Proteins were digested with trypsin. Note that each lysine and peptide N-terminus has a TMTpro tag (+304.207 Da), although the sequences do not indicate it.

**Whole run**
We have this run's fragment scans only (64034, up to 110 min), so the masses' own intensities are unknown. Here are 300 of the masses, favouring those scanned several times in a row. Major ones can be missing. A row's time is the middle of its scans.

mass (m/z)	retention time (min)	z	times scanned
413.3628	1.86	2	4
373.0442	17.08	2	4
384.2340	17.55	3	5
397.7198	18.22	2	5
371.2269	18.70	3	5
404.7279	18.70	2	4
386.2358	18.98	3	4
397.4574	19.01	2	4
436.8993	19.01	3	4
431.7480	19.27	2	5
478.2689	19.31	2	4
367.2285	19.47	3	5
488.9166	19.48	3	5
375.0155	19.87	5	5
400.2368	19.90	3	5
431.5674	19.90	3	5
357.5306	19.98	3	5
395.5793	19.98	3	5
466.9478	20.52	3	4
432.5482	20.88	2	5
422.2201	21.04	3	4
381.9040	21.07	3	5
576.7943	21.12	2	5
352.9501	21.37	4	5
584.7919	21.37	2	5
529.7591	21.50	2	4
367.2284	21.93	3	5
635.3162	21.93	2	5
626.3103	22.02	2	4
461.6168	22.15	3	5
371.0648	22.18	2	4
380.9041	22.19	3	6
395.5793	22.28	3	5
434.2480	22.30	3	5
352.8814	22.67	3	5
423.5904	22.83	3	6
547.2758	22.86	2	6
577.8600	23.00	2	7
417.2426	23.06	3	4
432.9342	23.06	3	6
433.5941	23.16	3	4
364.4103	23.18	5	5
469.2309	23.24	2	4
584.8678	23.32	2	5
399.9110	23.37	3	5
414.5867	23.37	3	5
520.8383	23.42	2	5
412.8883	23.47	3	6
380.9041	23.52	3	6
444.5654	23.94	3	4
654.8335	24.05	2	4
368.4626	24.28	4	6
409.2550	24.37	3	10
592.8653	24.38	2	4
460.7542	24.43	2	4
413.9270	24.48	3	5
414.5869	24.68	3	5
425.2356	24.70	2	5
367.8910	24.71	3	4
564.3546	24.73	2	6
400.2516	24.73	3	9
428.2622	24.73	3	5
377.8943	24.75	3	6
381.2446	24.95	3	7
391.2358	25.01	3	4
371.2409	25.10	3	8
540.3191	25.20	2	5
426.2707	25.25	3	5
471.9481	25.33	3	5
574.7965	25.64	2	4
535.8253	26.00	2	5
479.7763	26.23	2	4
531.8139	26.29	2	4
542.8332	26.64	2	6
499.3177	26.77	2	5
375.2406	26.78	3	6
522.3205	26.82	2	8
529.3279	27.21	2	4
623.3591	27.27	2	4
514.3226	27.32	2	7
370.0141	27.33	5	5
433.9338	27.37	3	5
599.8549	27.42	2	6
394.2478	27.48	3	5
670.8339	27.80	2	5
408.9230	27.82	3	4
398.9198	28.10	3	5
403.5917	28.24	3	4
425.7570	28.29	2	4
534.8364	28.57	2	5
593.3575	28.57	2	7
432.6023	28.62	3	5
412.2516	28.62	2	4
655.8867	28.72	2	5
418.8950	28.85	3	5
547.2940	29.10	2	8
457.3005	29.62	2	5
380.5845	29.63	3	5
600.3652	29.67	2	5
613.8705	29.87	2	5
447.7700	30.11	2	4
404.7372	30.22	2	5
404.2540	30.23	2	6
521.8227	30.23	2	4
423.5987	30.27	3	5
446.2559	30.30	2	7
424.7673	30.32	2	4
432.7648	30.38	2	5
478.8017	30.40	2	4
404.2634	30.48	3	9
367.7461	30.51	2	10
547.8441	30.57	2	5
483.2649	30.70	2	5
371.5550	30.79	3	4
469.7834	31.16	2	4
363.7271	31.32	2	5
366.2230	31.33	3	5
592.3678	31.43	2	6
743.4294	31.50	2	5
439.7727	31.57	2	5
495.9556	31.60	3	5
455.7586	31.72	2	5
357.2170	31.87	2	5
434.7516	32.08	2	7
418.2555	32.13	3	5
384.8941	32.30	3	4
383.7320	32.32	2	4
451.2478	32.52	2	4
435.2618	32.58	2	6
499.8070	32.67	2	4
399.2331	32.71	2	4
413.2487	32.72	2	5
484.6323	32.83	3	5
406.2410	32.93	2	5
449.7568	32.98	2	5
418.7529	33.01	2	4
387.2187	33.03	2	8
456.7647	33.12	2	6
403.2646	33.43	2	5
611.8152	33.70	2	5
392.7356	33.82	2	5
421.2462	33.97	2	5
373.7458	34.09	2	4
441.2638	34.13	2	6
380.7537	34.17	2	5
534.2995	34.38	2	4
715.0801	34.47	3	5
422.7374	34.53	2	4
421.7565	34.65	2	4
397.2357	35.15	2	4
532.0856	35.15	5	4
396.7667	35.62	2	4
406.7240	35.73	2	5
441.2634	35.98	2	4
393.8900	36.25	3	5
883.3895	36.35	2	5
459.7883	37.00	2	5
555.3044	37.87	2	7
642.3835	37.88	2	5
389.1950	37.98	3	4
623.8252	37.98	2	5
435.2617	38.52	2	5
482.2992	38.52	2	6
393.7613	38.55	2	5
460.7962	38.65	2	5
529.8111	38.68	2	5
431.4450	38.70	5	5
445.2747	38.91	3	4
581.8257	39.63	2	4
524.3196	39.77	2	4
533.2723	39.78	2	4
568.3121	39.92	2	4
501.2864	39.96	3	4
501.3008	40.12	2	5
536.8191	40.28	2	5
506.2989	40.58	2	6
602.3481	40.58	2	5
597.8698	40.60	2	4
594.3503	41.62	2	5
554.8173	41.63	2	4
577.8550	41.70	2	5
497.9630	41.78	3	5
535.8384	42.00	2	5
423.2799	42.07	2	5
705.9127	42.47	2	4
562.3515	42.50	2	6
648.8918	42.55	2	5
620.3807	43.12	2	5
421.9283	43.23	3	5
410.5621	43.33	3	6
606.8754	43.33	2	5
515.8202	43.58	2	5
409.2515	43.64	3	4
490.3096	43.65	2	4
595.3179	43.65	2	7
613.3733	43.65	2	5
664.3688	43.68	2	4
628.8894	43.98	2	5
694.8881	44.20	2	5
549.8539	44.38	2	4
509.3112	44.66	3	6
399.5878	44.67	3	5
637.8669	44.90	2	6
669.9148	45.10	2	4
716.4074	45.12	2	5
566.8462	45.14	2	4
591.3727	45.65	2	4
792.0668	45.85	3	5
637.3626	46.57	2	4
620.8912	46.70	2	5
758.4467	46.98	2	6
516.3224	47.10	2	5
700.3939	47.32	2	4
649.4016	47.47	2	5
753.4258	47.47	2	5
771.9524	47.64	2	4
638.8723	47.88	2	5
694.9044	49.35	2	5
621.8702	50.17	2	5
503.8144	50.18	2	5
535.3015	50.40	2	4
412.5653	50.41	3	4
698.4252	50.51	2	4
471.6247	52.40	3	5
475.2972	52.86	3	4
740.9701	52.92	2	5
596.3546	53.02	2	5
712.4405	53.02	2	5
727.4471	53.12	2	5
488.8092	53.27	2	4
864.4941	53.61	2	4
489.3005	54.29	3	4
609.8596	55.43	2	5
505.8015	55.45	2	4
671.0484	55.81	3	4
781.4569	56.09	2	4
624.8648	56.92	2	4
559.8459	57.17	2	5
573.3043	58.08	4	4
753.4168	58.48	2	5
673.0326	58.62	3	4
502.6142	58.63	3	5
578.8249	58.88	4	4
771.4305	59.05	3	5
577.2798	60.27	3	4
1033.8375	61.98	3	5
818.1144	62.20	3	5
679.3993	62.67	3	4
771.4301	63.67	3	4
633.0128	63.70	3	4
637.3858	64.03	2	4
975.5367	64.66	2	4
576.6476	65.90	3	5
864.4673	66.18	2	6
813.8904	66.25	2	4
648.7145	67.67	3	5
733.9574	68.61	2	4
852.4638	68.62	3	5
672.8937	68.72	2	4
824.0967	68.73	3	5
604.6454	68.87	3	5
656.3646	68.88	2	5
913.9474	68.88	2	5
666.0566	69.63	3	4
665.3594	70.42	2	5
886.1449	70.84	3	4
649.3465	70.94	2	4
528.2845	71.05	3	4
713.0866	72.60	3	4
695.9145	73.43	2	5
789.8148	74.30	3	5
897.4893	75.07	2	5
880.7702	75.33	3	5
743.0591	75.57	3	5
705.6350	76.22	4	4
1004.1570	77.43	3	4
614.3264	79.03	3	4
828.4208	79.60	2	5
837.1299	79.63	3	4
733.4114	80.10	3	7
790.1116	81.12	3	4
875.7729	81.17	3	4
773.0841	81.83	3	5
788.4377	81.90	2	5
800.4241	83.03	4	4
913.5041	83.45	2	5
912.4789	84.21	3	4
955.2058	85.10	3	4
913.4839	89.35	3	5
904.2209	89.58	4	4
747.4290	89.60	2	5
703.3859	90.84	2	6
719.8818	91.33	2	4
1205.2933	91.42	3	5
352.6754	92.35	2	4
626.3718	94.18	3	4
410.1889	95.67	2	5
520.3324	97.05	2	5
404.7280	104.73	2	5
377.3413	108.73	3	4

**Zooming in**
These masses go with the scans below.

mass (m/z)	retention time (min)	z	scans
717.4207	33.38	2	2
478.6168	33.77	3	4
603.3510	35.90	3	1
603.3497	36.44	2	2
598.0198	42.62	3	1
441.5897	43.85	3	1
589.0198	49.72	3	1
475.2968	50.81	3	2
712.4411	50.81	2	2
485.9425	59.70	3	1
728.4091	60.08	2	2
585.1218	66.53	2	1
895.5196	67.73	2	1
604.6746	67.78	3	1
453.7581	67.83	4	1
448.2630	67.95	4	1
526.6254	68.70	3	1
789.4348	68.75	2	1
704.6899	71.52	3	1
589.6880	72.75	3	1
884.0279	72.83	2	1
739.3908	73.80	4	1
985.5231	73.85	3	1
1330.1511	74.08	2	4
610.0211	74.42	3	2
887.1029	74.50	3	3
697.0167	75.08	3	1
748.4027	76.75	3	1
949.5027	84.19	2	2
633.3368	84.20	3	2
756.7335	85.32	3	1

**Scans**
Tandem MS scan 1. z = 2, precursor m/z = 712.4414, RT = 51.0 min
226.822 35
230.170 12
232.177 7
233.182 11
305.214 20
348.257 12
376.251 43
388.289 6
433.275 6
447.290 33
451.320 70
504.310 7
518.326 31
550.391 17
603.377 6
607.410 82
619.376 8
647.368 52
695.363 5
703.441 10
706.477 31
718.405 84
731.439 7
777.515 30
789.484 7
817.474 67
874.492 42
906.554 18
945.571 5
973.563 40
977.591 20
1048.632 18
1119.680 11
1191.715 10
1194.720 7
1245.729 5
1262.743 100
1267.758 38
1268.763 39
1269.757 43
Interpretation: AAAEAVGVK, 99%
Ion assignments: 305.21 tag ion; 348.26 a1+; 376.25 b1+; 447.29 b2+; 451.32 y1+; 518.33 b3+; 550.39 y2+; 607.41 y3+; 619.38 a4+; 647.37 b4+; 703.44 precursor-H2O++; 706.48 y4+; 718.41 b5+; 777.52 y5+; 789.48 a6+; 817.47 b6+; 874.49 b7+; 906.55 y6+; 945.57 a8+; 973.56 b8+; 977.59 y7+; 1048.63 y8+

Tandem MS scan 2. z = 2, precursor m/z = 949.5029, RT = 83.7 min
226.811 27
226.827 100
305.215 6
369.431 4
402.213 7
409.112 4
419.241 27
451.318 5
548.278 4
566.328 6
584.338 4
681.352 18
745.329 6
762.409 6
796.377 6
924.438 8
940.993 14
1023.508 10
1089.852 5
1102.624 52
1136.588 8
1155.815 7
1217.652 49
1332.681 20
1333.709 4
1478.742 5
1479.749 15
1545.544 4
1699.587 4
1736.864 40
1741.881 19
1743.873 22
Interpretation: NFN(+0.98)DGAVLTIEPFR, 99%
Ion assignments: 305.22 tag ion; 402.21 y3-NH3+; 419.24 y3+; 548.28 y4+; 566.33 b2+; 681.35 b3+; 762.41 y6+; 796.38 b4+; 924.44 b6+; 940.99 precursor-NH3++; 1023.51 b7+; 1102.62 y10+; 1136.59 b8+; 1217.65 y11+; 1332.68 y12+; 1333.71 b10-NH3+; 1479.75 b11+

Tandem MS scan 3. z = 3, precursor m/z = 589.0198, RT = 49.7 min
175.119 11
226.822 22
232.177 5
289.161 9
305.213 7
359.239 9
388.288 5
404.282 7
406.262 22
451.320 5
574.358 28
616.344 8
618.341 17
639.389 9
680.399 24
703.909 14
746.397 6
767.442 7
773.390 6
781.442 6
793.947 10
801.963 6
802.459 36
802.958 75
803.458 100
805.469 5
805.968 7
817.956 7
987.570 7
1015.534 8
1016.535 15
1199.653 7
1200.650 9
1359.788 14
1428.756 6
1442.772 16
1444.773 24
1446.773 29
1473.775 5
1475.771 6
Interpretation: TPDQVKEIAR, 99%
Ion assignments: 175.12 y1+; 305.21 tag ion; 359.24 y3+; 406.26 b1+; 574.36 y7++; 618.34 b3+; 639.39 b6++; 680.40 y9++; 703.91 b7++; 746.40 b4+; 1359.79 y9+

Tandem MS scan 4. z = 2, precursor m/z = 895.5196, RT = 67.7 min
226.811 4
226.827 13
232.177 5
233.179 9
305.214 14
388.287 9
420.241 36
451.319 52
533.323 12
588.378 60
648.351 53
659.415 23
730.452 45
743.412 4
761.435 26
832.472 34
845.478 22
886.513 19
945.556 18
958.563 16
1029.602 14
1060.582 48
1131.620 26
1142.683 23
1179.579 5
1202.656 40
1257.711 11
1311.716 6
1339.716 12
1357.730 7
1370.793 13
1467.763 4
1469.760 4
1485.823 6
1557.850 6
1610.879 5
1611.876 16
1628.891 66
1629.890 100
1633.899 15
Interpretation: DIDLALDAAHK, 99%
Ion assignments: 305.21 tag ion; 420.24 b1+; 451.32 y1+; 533.32 b2+; 588.38 y2+; 648.35 b3+; 659.42 y3+; 730.45 y4+; 761.44 b4+; 832.47 b5+; 845.48 y5+; 886.51 precursor-H2O++; 945.56 b6+; 958.56 y6+; 1029.60 y7+; 1060.58 b7+; 1131.62 b8+; 1142.68 y8+; 1202.66 b9+; 1257.71 y9+; 1311.72 a10+; 1339.72 b10+; 1370.79 y10+

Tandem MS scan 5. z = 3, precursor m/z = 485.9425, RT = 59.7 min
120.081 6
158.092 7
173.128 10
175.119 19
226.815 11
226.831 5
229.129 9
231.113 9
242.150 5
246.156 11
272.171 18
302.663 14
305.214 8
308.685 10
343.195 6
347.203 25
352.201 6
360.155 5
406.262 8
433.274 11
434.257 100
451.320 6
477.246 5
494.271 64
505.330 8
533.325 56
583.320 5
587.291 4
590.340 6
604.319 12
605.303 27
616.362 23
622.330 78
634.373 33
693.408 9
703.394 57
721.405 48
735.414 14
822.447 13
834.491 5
Interpretation: EVTSIQFTAR, 99%
Ion assignments: 120.08 immonium F; 158.09 y1-NH3+; 175.12 y1+; 229.13 y2-NH3+; 242.15 int. IQ; 246.16 y2+; 302.66 y5-H2O++; 305.21 tag ion; 347.20 y3+; 406.26 a1+; 434.26 b1+; 477.25 y4-NH3+; 494.27 y4+; 505.33 a2+; 533.33 b2+; 604.32 y5-H2O+; 605.30 y5-NH3+; 616.36 b3-H2O+; 622.33 y5+; 634.37 b3+; 693.41 a4+; 703.39 b4-H2O+; 721.41 b4+; 735.41 y6+; 822.45 y7+; 834.49 b5+

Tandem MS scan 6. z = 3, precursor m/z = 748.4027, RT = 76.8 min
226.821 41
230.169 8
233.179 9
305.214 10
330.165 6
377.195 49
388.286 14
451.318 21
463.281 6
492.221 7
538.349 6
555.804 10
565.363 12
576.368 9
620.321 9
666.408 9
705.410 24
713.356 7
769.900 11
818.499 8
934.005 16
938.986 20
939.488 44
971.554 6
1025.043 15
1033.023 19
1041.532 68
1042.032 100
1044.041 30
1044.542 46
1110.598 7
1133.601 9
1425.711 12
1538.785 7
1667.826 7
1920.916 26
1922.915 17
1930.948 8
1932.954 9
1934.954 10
Interpretation: GTLELGEEWKDAMR, 99%
Ion assignments: 305.21 tag ion; 377.20 y3+; 463.28 b2+; 492.22 y4+; 555.80 y6++; 576.37 b3+; 620.32 y7++; 705.41 b4+; 713.36 y9++; 769.90 y10++; 818.50 b5+; 934.01 b11++; 1110.60 y6+; 1133.60 b8+; 1425.71 y9+; 1538.79 y10+; 1667.83 y11+

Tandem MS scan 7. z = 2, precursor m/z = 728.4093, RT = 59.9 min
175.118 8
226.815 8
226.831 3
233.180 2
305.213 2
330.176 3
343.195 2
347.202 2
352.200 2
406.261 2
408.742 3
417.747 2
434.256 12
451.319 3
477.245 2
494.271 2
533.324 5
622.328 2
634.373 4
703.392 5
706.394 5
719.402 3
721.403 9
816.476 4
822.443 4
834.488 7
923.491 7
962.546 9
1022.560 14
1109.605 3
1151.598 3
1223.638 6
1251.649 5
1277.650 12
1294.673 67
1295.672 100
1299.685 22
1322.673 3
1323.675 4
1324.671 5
Same neutral mass as scan 5, in a different charge state and at about the same time. Shared peaks include scan 5's b3+, b4+, b5+, y1+, y3+, y4+, y5+ and y7+.
Interpretation: EVTSIQFTAR, 99%
Ion assignments: 175.12 y1+; 305.21 tag ion; 330.18 y3-NH3+; 347.20 y3+; 406.26 a1+; 434.26 b1+; 477.25 y4-NH3+; 494.27 y4+; 533.32 b2+; 622.33 y5+; 634.37 b3+; 703.39 b4-H2O+; 719.40 precursor-H2O++; 721.40 b4+; 816.48 b5-H2O+; 822.44 y7+; 834.49 b5+; 923.49 y8+; 962.55 b6+; 1022.56 y9+; 1109.61 b7+

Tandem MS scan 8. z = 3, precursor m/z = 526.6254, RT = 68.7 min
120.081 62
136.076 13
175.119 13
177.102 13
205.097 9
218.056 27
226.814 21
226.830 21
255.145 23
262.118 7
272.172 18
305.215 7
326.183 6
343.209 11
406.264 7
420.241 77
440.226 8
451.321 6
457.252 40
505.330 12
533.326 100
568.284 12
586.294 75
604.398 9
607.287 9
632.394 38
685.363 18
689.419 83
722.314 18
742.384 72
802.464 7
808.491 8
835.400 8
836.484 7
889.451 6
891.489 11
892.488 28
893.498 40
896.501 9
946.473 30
Interpretation: DLVGFGVENAPR, 99%
Ion assignments: 120.08 immonium F; 175.12 y1+; 177.10 int. GF-CO; 205.10 int. GF; 255.15 y2-NH3+; 262.12 int. GFG; 272.17 y2+; 305.22 tag ion; 326.18 y3-NH3+; 343.21 y3+; 420.24 b1+; 440.23 y4-NH3+; 457.25 y4+; 505.33 a2+; 533.33 b2+; 568.28 y5-H2O+; 586.29 y5+; 604.40 a3+; 632.39 b3+; 685.36 y6+; 689.42 b4+; 742.38 y7+; 808.49 a5+; 836.48 b5+; 889.45 y8+; 893.50 b6+; 946.47 y9+

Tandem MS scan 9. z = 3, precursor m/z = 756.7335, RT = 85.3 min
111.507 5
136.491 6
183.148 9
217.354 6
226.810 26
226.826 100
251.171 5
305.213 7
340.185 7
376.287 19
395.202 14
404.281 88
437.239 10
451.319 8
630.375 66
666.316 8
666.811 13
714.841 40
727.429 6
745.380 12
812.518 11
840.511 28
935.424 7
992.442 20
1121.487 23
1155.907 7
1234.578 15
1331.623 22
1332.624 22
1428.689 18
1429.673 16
Interpretation: VPEPLPPLEGYTFEGYR, 99%
Ion assignments: 305.21 tag ion; 340.19 int. EPL; 376.29 a1+; 395.20 y3+; 404.28 b1+; 437.24 int. PEPL; 630.38 b3+; 666.32 y11++; 666.81 y11++ 13C; 714.84 y12++; 727.43 b4+; 812.52 a5+; 840.51 b5+; 935.42 y7+; 992.44 y8+; 1121.49 y9+; 1234.58 y10+; 1331.62 y11+; 1332.62 y11+ 13C

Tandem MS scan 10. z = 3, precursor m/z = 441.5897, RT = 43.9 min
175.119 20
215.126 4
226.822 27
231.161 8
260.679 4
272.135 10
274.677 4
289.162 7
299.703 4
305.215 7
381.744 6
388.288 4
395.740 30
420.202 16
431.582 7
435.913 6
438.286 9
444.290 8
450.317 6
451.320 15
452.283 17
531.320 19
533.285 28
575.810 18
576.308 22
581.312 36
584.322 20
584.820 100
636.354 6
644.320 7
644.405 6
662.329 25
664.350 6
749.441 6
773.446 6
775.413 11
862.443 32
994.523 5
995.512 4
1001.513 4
Interpretation: RSIEIMNR, 99%
Ion assignments: 175.12 y1+; 231.16 b1++; 272.14 y2-NH3+; 274.68 b2++; 289.16 y2+; 305.22 tag ion; 395.74 b4++; 420.20 y3+; 435.91 precursor-NH3+++; 452.28 b5++; 531.32 b2-NH3+; 533.29 y4+; 644.32 y5-H2O+; 644.41 b3-NH3+; 662.33 y5+; 773.45 b4-NH3+; 775.41 y6+; 862.44 y7+

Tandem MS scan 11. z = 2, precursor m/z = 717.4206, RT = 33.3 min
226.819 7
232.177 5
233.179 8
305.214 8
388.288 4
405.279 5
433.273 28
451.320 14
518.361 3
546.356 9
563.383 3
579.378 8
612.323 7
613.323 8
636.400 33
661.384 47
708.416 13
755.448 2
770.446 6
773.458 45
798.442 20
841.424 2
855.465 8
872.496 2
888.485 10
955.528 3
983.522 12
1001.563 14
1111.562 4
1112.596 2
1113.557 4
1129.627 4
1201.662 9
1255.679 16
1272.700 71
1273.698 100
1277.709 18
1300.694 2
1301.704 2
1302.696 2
Interpretation: QLDHGQK, 99%
Ion assignments: 305.21 tag ion; 405.28 a1+; 433.27 b1+; 451.32 y1+; 518.36 a2+; 546.36 b2+; 579.38 y2+; 636.40 y3+; 661.38 b3+; 708.42 precursor-H2O++; 755.45 y4-H2O+; 770.45 a4+; 773.46 y4+; 798.44 b4+; 855.47 b5+; 888.49 y5+; 955.53 a6+; 983.52 b6+; 1001.56 y6+

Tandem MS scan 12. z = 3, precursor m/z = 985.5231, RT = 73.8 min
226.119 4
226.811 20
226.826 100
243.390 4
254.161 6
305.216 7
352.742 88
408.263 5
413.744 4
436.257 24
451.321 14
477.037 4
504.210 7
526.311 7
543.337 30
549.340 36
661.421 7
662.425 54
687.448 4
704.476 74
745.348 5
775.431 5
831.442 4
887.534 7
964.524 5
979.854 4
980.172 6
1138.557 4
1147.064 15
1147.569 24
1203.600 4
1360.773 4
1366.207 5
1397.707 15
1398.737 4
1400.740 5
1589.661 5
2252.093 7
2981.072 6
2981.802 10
Interpretation: MLLPQYDENGEAIEVEDPRK, 90%
Ion assignments: 226.12 int. PQ; 254.16 int. PR; 305.22 tag ion; 352.74 y3++; 408.26 a1+; 436.26 b1+; 451.32 y1+; 504.21 int. PQYD; 549.34 b2+; 662.43 b3+; 687.45 y3-NH3+; 704.48 y3+; 887.53 b5+; 979.85 precursor-NH3+++; 1138.56 y17-NH3++; 1147.06 y17++; 1147.57 y17++ 13C; 1360.77 y9+

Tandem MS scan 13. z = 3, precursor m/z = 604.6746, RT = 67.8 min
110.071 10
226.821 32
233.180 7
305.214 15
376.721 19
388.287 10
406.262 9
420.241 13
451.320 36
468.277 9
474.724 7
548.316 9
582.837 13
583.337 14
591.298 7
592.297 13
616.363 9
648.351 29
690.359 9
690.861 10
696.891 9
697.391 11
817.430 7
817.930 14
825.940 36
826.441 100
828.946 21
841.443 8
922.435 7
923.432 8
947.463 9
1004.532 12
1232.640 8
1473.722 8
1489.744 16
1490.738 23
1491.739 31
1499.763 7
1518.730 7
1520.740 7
Interpretation: no peptide assigned

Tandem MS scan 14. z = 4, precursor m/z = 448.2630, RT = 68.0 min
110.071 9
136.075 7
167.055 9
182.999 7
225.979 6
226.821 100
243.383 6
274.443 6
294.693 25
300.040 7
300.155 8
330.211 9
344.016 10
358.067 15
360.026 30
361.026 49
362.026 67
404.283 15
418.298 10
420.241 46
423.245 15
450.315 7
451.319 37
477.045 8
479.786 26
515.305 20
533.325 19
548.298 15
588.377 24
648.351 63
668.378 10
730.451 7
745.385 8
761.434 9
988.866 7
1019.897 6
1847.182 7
The same neutral mass as scan 4, at another charge and at about the same time. Shared peaks include scan 4's b1+, b2+, b3+, b4+, y1+, y2+ and y4+.
Interpretation: DIDLALDAAHK, 99%
Ion assignments: 110.07 immonium H; 294.69 y2++; 300.16 int. DLA; 330.21 y3++; 420.24 b1+; 423.25 y5++; 451.32 y1+; 479.79 y6++; 515.31 y7++; 533.33 b2+; 588.38 y2+; 648.35 b3+; 730.45 y4+; 761.43 b4+

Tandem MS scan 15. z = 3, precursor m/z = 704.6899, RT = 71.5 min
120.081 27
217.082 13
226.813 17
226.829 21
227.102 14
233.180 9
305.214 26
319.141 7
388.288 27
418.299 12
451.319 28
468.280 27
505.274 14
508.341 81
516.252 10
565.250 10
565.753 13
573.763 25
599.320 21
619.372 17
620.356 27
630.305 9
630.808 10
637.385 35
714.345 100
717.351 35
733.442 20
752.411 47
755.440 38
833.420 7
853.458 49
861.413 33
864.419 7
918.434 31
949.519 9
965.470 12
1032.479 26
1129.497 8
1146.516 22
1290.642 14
Interpretation: YMDFGNNLTDEGK, 99%
Ion assignments: 120.08 immonium F; 217.08 int. TD; 305.21 tag ion; 319.14 int. FGN; 451.32 y1+; 468.28 b1+; 508.34 y2+; 599.32 b2+; 619.37 y3-H2O+; 620.36 y3-NH3+; 637.39 y3+; 714.35 b3+; 752.41 y4+; 833.42 a4+; 853.46 y5+; 861.41 b4+; 918.43 b5+; 949.52 y6-NH3+; 1032.48 b6+; 1129.50 b7-NH3+; 1146.52 b7+

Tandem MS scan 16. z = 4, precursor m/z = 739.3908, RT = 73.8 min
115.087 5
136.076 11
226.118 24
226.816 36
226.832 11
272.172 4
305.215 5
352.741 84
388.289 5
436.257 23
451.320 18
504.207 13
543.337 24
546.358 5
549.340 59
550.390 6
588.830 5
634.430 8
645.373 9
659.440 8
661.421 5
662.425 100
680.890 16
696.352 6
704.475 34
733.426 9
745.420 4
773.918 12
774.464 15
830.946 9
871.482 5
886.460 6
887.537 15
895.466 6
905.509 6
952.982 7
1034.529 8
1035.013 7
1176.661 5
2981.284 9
Same neutral mass as scan 12, in a different charge state and at about the same time. The peaks in common include scan 12's b1+, b2+, b3+, b5+, y1+, y3+ and y3++.
Interpretation: MLLPQYDENGEAIEVEDPRK, 99%
Ion assignments: 136.08 immonium Y; 226.12 int. PQ; 305.22 tag ion; 352.74 y3++; 436.26 b1+; 451.32 y1+; 504.21 int. PQYD; 549.34 b2+; 588.83 y7++; 634.43 a3+; 645.37 y8++; 662.43 b3+; 680.89 y9++; 704.48 y3+; 745.42 y10++; 773.92 y11++; 830.95 y12++; 886.46 y13-H2O++; 887.54 b5+; 895.47 y13++; 952.98 y14++; 1176.66 y7+

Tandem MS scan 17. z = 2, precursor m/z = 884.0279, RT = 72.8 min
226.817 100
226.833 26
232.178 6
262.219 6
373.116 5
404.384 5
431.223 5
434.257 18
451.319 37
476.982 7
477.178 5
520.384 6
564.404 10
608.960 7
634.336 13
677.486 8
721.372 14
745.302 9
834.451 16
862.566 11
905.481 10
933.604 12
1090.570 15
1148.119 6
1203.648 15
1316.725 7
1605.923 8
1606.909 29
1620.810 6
Interpretation: EAESIAGQLIK, 80%; alternatively EAESIAGQLLK, 15%
Ion assignments for the leading candidate: 434.26 b1+; 451.32 y1+; 564.40 y2+; 634.34 b3+; 677.49 y3+; 721.37 b4+; 834.45 b5+; 862.57 y5+; 905.48 b6+; 933.60 y6+; 1090.57 b8+; 1203.65 b9+; 1316.73 b10+

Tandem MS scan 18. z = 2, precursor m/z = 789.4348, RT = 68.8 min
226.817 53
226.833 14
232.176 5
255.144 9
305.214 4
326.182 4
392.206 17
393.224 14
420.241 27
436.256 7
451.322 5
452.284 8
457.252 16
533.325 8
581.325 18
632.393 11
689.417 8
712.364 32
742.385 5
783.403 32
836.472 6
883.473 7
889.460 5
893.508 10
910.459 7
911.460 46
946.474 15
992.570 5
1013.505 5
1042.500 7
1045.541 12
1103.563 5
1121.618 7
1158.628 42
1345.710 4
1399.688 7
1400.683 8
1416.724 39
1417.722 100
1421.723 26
Same neutral mass as scan 8, in a different charge state and at about the same time. The peaks in common include that scan's b2+, b3+, b4+, b6+, y4+, y7+, y8+ and y9+.
Interpretation: DLVGFGVENAPR, 99%
Ion assignments: 255.14 y2-NH3+; 305.21 tag ion; 326.18 y3-NH3+; 420.24 b1+; 457.25 y4+; 533.33 b2+; 632.39 b3+; 689.42 b4+; 742.39 y7+; 889.46 y8+; 893.51 b6+; 946.47 y9+; 992.57 b7+; 1045.54 y10+; 1121.62 b8+; 1158.63 y11+

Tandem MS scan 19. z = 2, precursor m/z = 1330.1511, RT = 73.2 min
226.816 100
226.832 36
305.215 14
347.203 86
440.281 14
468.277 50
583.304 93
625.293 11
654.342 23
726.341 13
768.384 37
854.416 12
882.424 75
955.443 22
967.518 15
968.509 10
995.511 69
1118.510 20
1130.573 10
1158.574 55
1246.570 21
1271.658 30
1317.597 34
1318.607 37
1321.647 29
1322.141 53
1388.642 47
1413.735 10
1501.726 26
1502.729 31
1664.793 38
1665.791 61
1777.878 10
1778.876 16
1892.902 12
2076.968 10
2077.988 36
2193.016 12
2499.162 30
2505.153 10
Interpretation: YDANNIYLAAQYTQTYNATR as its M+1 isotope, 85%
Ion assignments: 305.22 tag ion; 347.20 y3+; 440.28 a1+; 468.28 b1+; 583.30 b2+; 654.34 b3+; 768.38 b4+; 882.42 b5+; 967.52 a6+; 995.51 b6+; 1130.57 a7+; 1158.57 b7+; 1271.66 b8+; 1413.74 b10+

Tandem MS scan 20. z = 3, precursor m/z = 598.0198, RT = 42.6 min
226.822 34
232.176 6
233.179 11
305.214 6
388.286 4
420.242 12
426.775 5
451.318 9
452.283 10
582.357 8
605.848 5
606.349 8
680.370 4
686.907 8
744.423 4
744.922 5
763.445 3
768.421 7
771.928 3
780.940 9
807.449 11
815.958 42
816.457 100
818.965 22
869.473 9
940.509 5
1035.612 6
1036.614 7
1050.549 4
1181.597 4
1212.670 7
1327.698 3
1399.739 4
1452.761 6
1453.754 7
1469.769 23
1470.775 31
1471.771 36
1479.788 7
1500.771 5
Interpretation: DKATGEMK, 90%
Ion assignments: 305.21 tag ion; 420.24 b1+; 426.78 b2++; 451.32 y1+; 582.36 y2+; 605.85 b6++; 686.91 y7++; 768.42 y4+; 869.47 y5+; 940.51 y6+

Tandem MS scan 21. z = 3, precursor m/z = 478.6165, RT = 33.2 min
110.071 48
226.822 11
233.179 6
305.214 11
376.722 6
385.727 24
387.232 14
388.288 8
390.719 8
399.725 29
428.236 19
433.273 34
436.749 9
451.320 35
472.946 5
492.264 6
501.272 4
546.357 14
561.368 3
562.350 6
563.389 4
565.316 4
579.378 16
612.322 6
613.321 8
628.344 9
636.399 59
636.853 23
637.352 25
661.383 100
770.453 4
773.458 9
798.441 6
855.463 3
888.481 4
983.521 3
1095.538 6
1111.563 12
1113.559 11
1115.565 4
The same neutral mass as scan 11, in a different charge state and at about the same time. Shared peaks include scan 11's b4+, b5+, b6+, y1+, y2+, y3+, y4+ and y5+.
Interpretation: QLDHGQK, 99%
Ion assignments: 110.07 immonium H; 305.21 tag ion; 387.23 y4++; 390.72 b4-H2O++; 399.73 b4++; 428.24 b5++; 433.27 b1+; 451.32 y1+; 492.26 b6++; 546.36 b2+; 561.37 y2-H2O+; 562.35 y2-NH3+; 579.38 y2+; 636.40 y3+; 661.38 b3+; 773.46 y4+; 798.44 b4+; 855.46 b5+; 888.48 y5+; 983.52 b6+

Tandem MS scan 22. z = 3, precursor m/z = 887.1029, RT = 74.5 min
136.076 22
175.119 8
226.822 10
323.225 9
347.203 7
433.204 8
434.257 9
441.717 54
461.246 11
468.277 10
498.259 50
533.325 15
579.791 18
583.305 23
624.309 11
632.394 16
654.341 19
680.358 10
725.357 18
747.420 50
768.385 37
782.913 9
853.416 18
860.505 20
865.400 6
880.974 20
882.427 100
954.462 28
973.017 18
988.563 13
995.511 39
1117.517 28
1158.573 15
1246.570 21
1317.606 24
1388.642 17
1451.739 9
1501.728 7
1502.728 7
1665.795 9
Interpretation: ANM(+15.99)MNLYRAYFARNYNGNR, 50%; alternatively ANMM(+15.99)NLYRAYFARNYNGNR, 40%; alternatively YDANNIYLAAQYTQTYNATR as its M+1 isotope, 5%
Ion assignments for the leading candidate: 136.08 immonium Y; 175.12 y1+; 768.39 b4+; 865.40 b5-NH3+; 882.43 b5+; 995.51 b6+; 1158.57 b7+; 1501.73 y12+; 1502.73 y12+ 13C

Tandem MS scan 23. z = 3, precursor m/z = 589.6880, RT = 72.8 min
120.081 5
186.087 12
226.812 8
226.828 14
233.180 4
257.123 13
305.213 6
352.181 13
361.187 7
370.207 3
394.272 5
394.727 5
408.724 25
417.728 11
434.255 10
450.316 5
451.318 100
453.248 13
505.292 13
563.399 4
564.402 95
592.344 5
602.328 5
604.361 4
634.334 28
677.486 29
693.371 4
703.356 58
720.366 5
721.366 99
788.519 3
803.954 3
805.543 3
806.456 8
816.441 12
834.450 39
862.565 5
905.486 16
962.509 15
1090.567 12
Interpretation: EAESIAGQLIK, 80%; alternatively EAESIAGQLLK, 15%
Ion assignments for the leading candidate: 186.09 int. GQ; 257.12 int. AGQ; 305.21 tag ion; 370.21 int. IAGQ; 434.26 b1+; 451.32 y1+; 505.29 b2+; 564.40 y2+; 634.33 b3+; 677.49 y3+; 693.37 a4+; 703.36 b4-H2O+; 721.37 b4+; 788.52 y4-NH3+; 805.54 y4+; 806.46 a5+; 816.44 b5-H2O+; 834.45 b5+; 862.57 y5+; 905.49 b6+; 962.51 b7+; 1090.57 b8+

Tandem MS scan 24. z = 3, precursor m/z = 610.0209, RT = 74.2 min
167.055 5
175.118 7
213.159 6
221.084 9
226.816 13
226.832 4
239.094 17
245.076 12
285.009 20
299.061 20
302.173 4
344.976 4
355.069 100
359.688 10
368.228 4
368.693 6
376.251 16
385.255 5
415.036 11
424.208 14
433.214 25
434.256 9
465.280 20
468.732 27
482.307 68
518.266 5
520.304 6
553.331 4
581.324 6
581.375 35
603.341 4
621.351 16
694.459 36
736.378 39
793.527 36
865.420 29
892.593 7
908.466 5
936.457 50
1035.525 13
Interpretation: ASGTDEAVVLVPPIR, 99%
Ion assignments: 175.12 y1+; 213.16 int. VL; 245.08 int. DE; 368.23 y3-NH3+; 376.25 b1+; 385.26 y3+; 465.28 y4-NH3+; 482.31 y4+; 520.30 b3+; 581.38 y5+; 603.34 b4-H2O+; 621.35 b4+; 694.46 y6+; 736.38 b5+; 793.53 y7+; 865.42 b6+; 892.59 y8+; 908.47 a7+; 936.46 b7+; 1035.53 b8+

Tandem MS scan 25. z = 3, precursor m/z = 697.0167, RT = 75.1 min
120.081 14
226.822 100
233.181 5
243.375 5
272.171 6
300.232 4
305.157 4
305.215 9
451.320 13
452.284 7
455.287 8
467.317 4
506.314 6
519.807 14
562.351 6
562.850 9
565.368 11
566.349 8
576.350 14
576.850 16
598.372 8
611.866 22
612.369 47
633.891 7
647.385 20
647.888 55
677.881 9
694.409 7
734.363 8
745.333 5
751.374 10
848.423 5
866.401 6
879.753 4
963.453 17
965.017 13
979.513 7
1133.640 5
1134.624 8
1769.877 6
Interpretation: FLENGNFPDGEYINR, 90%
Ion assignments: 120.08 immonium F; 305.22 tag ion; 452.28 b1+; 565.37 b2+; 694.41 b3+; 751.37 y6+; 866.40 y7+; 963.45 y8+; 979.51 b6+

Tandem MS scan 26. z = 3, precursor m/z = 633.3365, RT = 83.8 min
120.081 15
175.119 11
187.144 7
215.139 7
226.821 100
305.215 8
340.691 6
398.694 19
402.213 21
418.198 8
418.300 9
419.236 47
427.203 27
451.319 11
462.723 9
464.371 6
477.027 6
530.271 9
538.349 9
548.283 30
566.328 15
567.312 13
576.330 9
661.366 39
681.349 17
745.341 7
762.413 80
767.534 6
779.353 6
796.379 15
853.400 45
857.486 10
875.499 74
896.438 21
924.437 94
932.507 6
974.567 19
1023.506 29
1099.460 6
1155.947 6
Same neutral mass as scan 2, in a different charge state and at about the same time. The peaks in common include that scan's b2+, b3+, b4+, b6+, b7+, y3+, y4+ and y6+.
Interpretation: NFN(+0.98)DGAVLTIEPFR, 60%; alternatively N(+0.98)FNDGAVLTIEPFR, 35%
Ion assignments for the leading candidate: 120.08 immonium F; 175.12 y1+; 187.14 int. LT-CO; 215.14 int. LT; 305.22 tag ion; 402.21 y3-NH3+; 419.24 y3+; 530.27 y4-H2O+; 548.28 y4+; 566.33 b2+; 661.37 y5+; 681.35 b3+; 762.41 y6+; 779.35 b4-NH3+; 796.38 b4+; 853.40 b5+; 857.49 y7-H2O+; 875.50 y7+; 896.44 a6+; 924.44 b6+; 974.57 y8+; 1023.51 b7+

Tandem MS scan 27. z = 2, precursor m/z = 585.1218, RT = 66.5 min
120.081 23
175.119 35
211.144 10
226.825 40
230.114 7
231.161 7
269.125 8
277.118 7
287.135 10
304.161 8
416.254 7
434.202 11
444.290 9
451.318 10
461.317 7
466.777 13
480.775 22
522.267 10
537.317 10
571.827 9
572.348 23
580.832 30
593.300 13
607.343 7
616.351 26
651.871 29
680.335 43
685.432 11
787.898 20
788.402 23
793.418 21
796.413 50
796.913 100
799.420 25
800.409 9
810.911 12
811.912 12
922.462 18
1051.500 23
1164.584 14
Interpretation: no reliable match
Some peaks fit a peptide that may have been co-isolated: RQIEEISAAFER, charge 3, m/z 584.99; its peaks: 175.12 y1+; 304.16 y2+; 522.27 y4+; 593.30 y5+; 680.34 y6+; 793.42 y7+; 922.46 y8+; 1051.50 y9+; 1164.58 y10+

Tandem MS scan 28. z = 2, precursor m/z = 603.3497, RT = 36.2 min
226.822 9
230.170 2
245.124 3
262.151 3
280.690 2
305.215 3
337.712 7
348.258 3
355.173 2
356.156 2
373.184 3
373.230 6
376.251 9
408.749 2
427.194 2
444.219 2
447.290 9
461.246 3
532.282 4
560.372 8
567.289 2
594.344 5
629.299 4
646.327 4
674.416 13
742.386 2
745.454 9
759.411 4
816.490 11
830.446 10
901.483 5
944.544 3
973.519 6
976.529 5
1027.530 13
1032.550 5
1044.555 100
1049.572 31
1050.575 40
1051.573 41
Interpretation: AALNAAQSR, 99%
Ion assignments: 245.12 y2-NH3+; 262.15 y2+; 305.22 tag ion; 348.26 a1+; 373.18 y3-NH3+; 376.25 b1+; 444.22 y4-NH3+; 447.29 b2+; 461.25 y4+; 532.28 y5+; 560.37 b3+; 594.34 precursor-H2O++; 629.30 y6-NH3+; 646.33 y6+; 674.42 b4+; 742.39 y7-NH3+; 745.45 b5+; 759.41 y7+; 816.49 b6+; 830.45 y8+; 944.54 b7+

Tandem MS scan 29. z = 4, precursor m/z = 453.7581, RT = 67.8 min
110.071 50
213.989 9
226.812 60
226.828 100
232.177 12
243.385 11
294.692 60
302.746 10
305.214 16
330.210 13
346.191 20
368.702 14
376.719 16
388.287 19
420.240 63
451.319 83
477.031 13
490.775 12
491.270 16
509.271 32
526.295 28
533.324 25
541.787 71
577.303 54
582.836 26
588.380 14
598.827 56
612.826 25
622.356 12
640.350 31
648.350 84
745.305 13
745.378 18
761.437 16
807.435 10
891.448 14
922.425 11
Relative to scan 4, the neutral mass is about 21.98 Da heavier. Recurring here: that scan's b1+, b2+, b3+, b4+, y1+ and y2+.
Interpretation: DIDLALDAAHK + a sodium ion in place of a proton (+21.982 Da) (site open), 90%
Ion assignments: 110.07 immonium H; 294.69 y2++; 305.21 tag ion; 330.21 y3++; 420.24 b1+; 451.32 y1+; 490.78 y6++; 526.30 y7++; 533.32 b2+; 582.84 y8++; 588.38 y2+; 640.35 y9++; 648.35 b3+; 761.44 b4+

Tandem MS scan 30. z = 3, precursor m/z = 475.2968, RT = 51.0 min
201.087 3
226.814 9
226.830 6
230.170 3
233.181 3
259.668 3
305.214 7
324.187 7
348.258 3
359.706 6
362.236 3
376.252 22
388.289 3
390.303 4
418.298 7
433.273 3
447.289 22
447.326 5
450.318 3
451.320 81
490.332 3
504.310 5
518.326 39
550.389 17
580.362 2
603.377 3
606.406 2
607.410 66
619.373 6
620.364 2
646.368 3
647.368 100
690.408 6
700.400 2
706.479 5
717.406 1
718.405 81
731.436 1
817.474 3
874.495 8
Same neutral mass as scan 1, at another charge and at about the same time. The peaks in common include scan 1's b4+, b5+, b6+, b7+, y1+, y2+, y3+ and y4+.
Interpretation: AAAEAVGVK, 99%
Ion assignments: 201.09 int. AE; 305.21 tag ion; 348.26 a1+; 376.25 b1+; 447.29 b2+; 451.32 y1+; 490.33 a3+; 518.33 b3+; 550.39 y2+; 607.41 y3+; 619.37 a4+; 647.37 b4+; 690.41 a5+; 700.40 b5-H2O+; 706.48 y4+; 718.41 b5+; 817.47 b6+; 874.50 b7+

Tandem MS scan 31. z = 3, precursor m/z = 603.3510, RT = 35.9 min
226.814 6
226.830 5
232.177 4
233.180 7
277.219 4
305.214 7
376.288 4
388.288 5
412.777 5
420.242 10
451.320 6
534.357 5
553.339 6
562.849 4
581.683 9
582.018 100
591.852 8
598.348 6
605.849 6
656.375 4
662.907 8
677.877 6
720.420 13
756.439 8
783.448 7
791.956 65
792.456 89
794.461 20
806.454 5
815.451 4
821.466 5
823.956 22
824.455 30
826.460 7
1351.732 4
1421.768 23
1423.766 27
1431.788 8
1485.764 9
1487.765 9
Relative to scan 20, the neutral mass is about 15.99 Da heavier. Shared peaks include that scan's b1+, b6++ and y1+. Moved by the same mass: scan 20's y2+ to 598.35.
Interpretation: DKATGEM(+15.99)K, 90%
Ion assignments: 305.21 tag ion; 420.24 b1+; 451.32 y1+; 534.36 y2-CH4SO+; 582.02 precursor-CH4SO+++; 598.35 y2+; 605.85 b6++; 720.42 y4-CH4SO+; 821.47 y5-CH4SO+

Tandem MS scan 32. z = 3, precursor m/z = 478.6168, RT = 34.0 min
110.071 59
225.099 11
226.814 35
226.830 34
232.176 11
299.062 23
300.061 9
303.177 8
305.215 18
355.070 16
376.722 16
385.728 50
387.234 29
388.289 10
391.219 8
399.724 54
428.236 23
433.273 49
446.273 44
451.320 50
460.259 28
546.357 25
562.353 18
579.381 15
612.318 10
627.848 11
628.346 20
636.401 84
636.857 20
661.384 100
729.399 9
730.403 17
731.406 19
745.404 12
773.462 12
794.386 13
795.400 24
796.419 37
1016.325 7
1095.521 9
The same precursor as scan 21. Recurring here: scan 21's b3+, b4++, b5++, y1+, y2+, y3+, y4+ and y4++.
Interpretation: QLDHGQK, 99%
Ion assignments: 110.07 immonium H; 305.22 tag ion; 387.23 y4++; 399.72 b4++; 428.24 b5++; 433.27 b1+; 451.32 y1+; 546.36 b2+; 562.35 y2-NH3+; 579.38 y2+; 636.40 y3+; 661.38 b3+; 773.46 y4+

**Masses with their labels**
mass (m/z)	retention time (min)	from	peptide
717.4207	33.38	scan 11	QLDHGQK
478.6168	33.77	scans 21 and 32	QLDHGQK
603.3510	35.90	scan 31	DKATGEM(+15.99)K
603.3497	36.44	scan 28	AALNAAQSR
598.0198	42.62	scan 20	DKATGEMK
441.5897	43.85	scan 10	RSIEIMNR
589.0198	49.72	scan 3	TPDQVKEIAR
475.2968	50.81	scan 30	AAAEAVGVK
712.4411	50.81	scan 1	AAAEAVGVK
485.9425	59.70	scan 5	EVTSIQFTAR
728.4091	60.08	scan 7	EVTSIQFTAR
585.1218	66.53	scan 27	unknown
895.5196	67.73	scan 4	DIDLALDAAHK
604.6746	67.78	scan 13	unknown
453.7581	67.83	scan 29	DIDLALDAAHK and a sodium ion in place of a proton (+21.982 Da), position not fixed by the fragments
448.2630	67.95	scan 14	DIDLALDAAHK
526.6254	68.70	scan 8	DLVGFGVENAPR
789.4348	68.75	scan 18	DLVGFGVENAPR
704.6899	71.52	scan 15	YMDFGNNLTDEGK
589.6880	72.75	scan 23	EAESIAGQLIK (I or L uncertain)
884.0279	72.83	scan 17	EAESIAGQLIK (I or L uncertain)
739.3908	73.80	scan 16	MLLPQYDENGEAIEVEDPRK
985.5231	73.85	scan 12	MLLPQYDENGEAIEVEDPRK
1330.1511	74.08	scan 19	YDANNIYLAAQYTQTYNATR as its M+1 isotope
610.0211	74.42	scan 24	ASGTDEAVVLVPPIR
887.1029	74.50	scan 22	ANM(+15.99)MNLYRAYFARNYNGNR (modification uncertain)
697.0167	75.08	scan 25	FLENGNFPDGEYINR
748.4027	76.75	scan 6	GTLELGEEWKDAMR
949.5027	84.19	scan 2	NFN(+0.98)DGAVLTIEPFR
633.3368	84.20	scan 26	NFN(+0.98)DGAVLTIEPFR (site uncertain)
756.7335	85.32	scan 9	VPEPLPPLEGYTFEGYR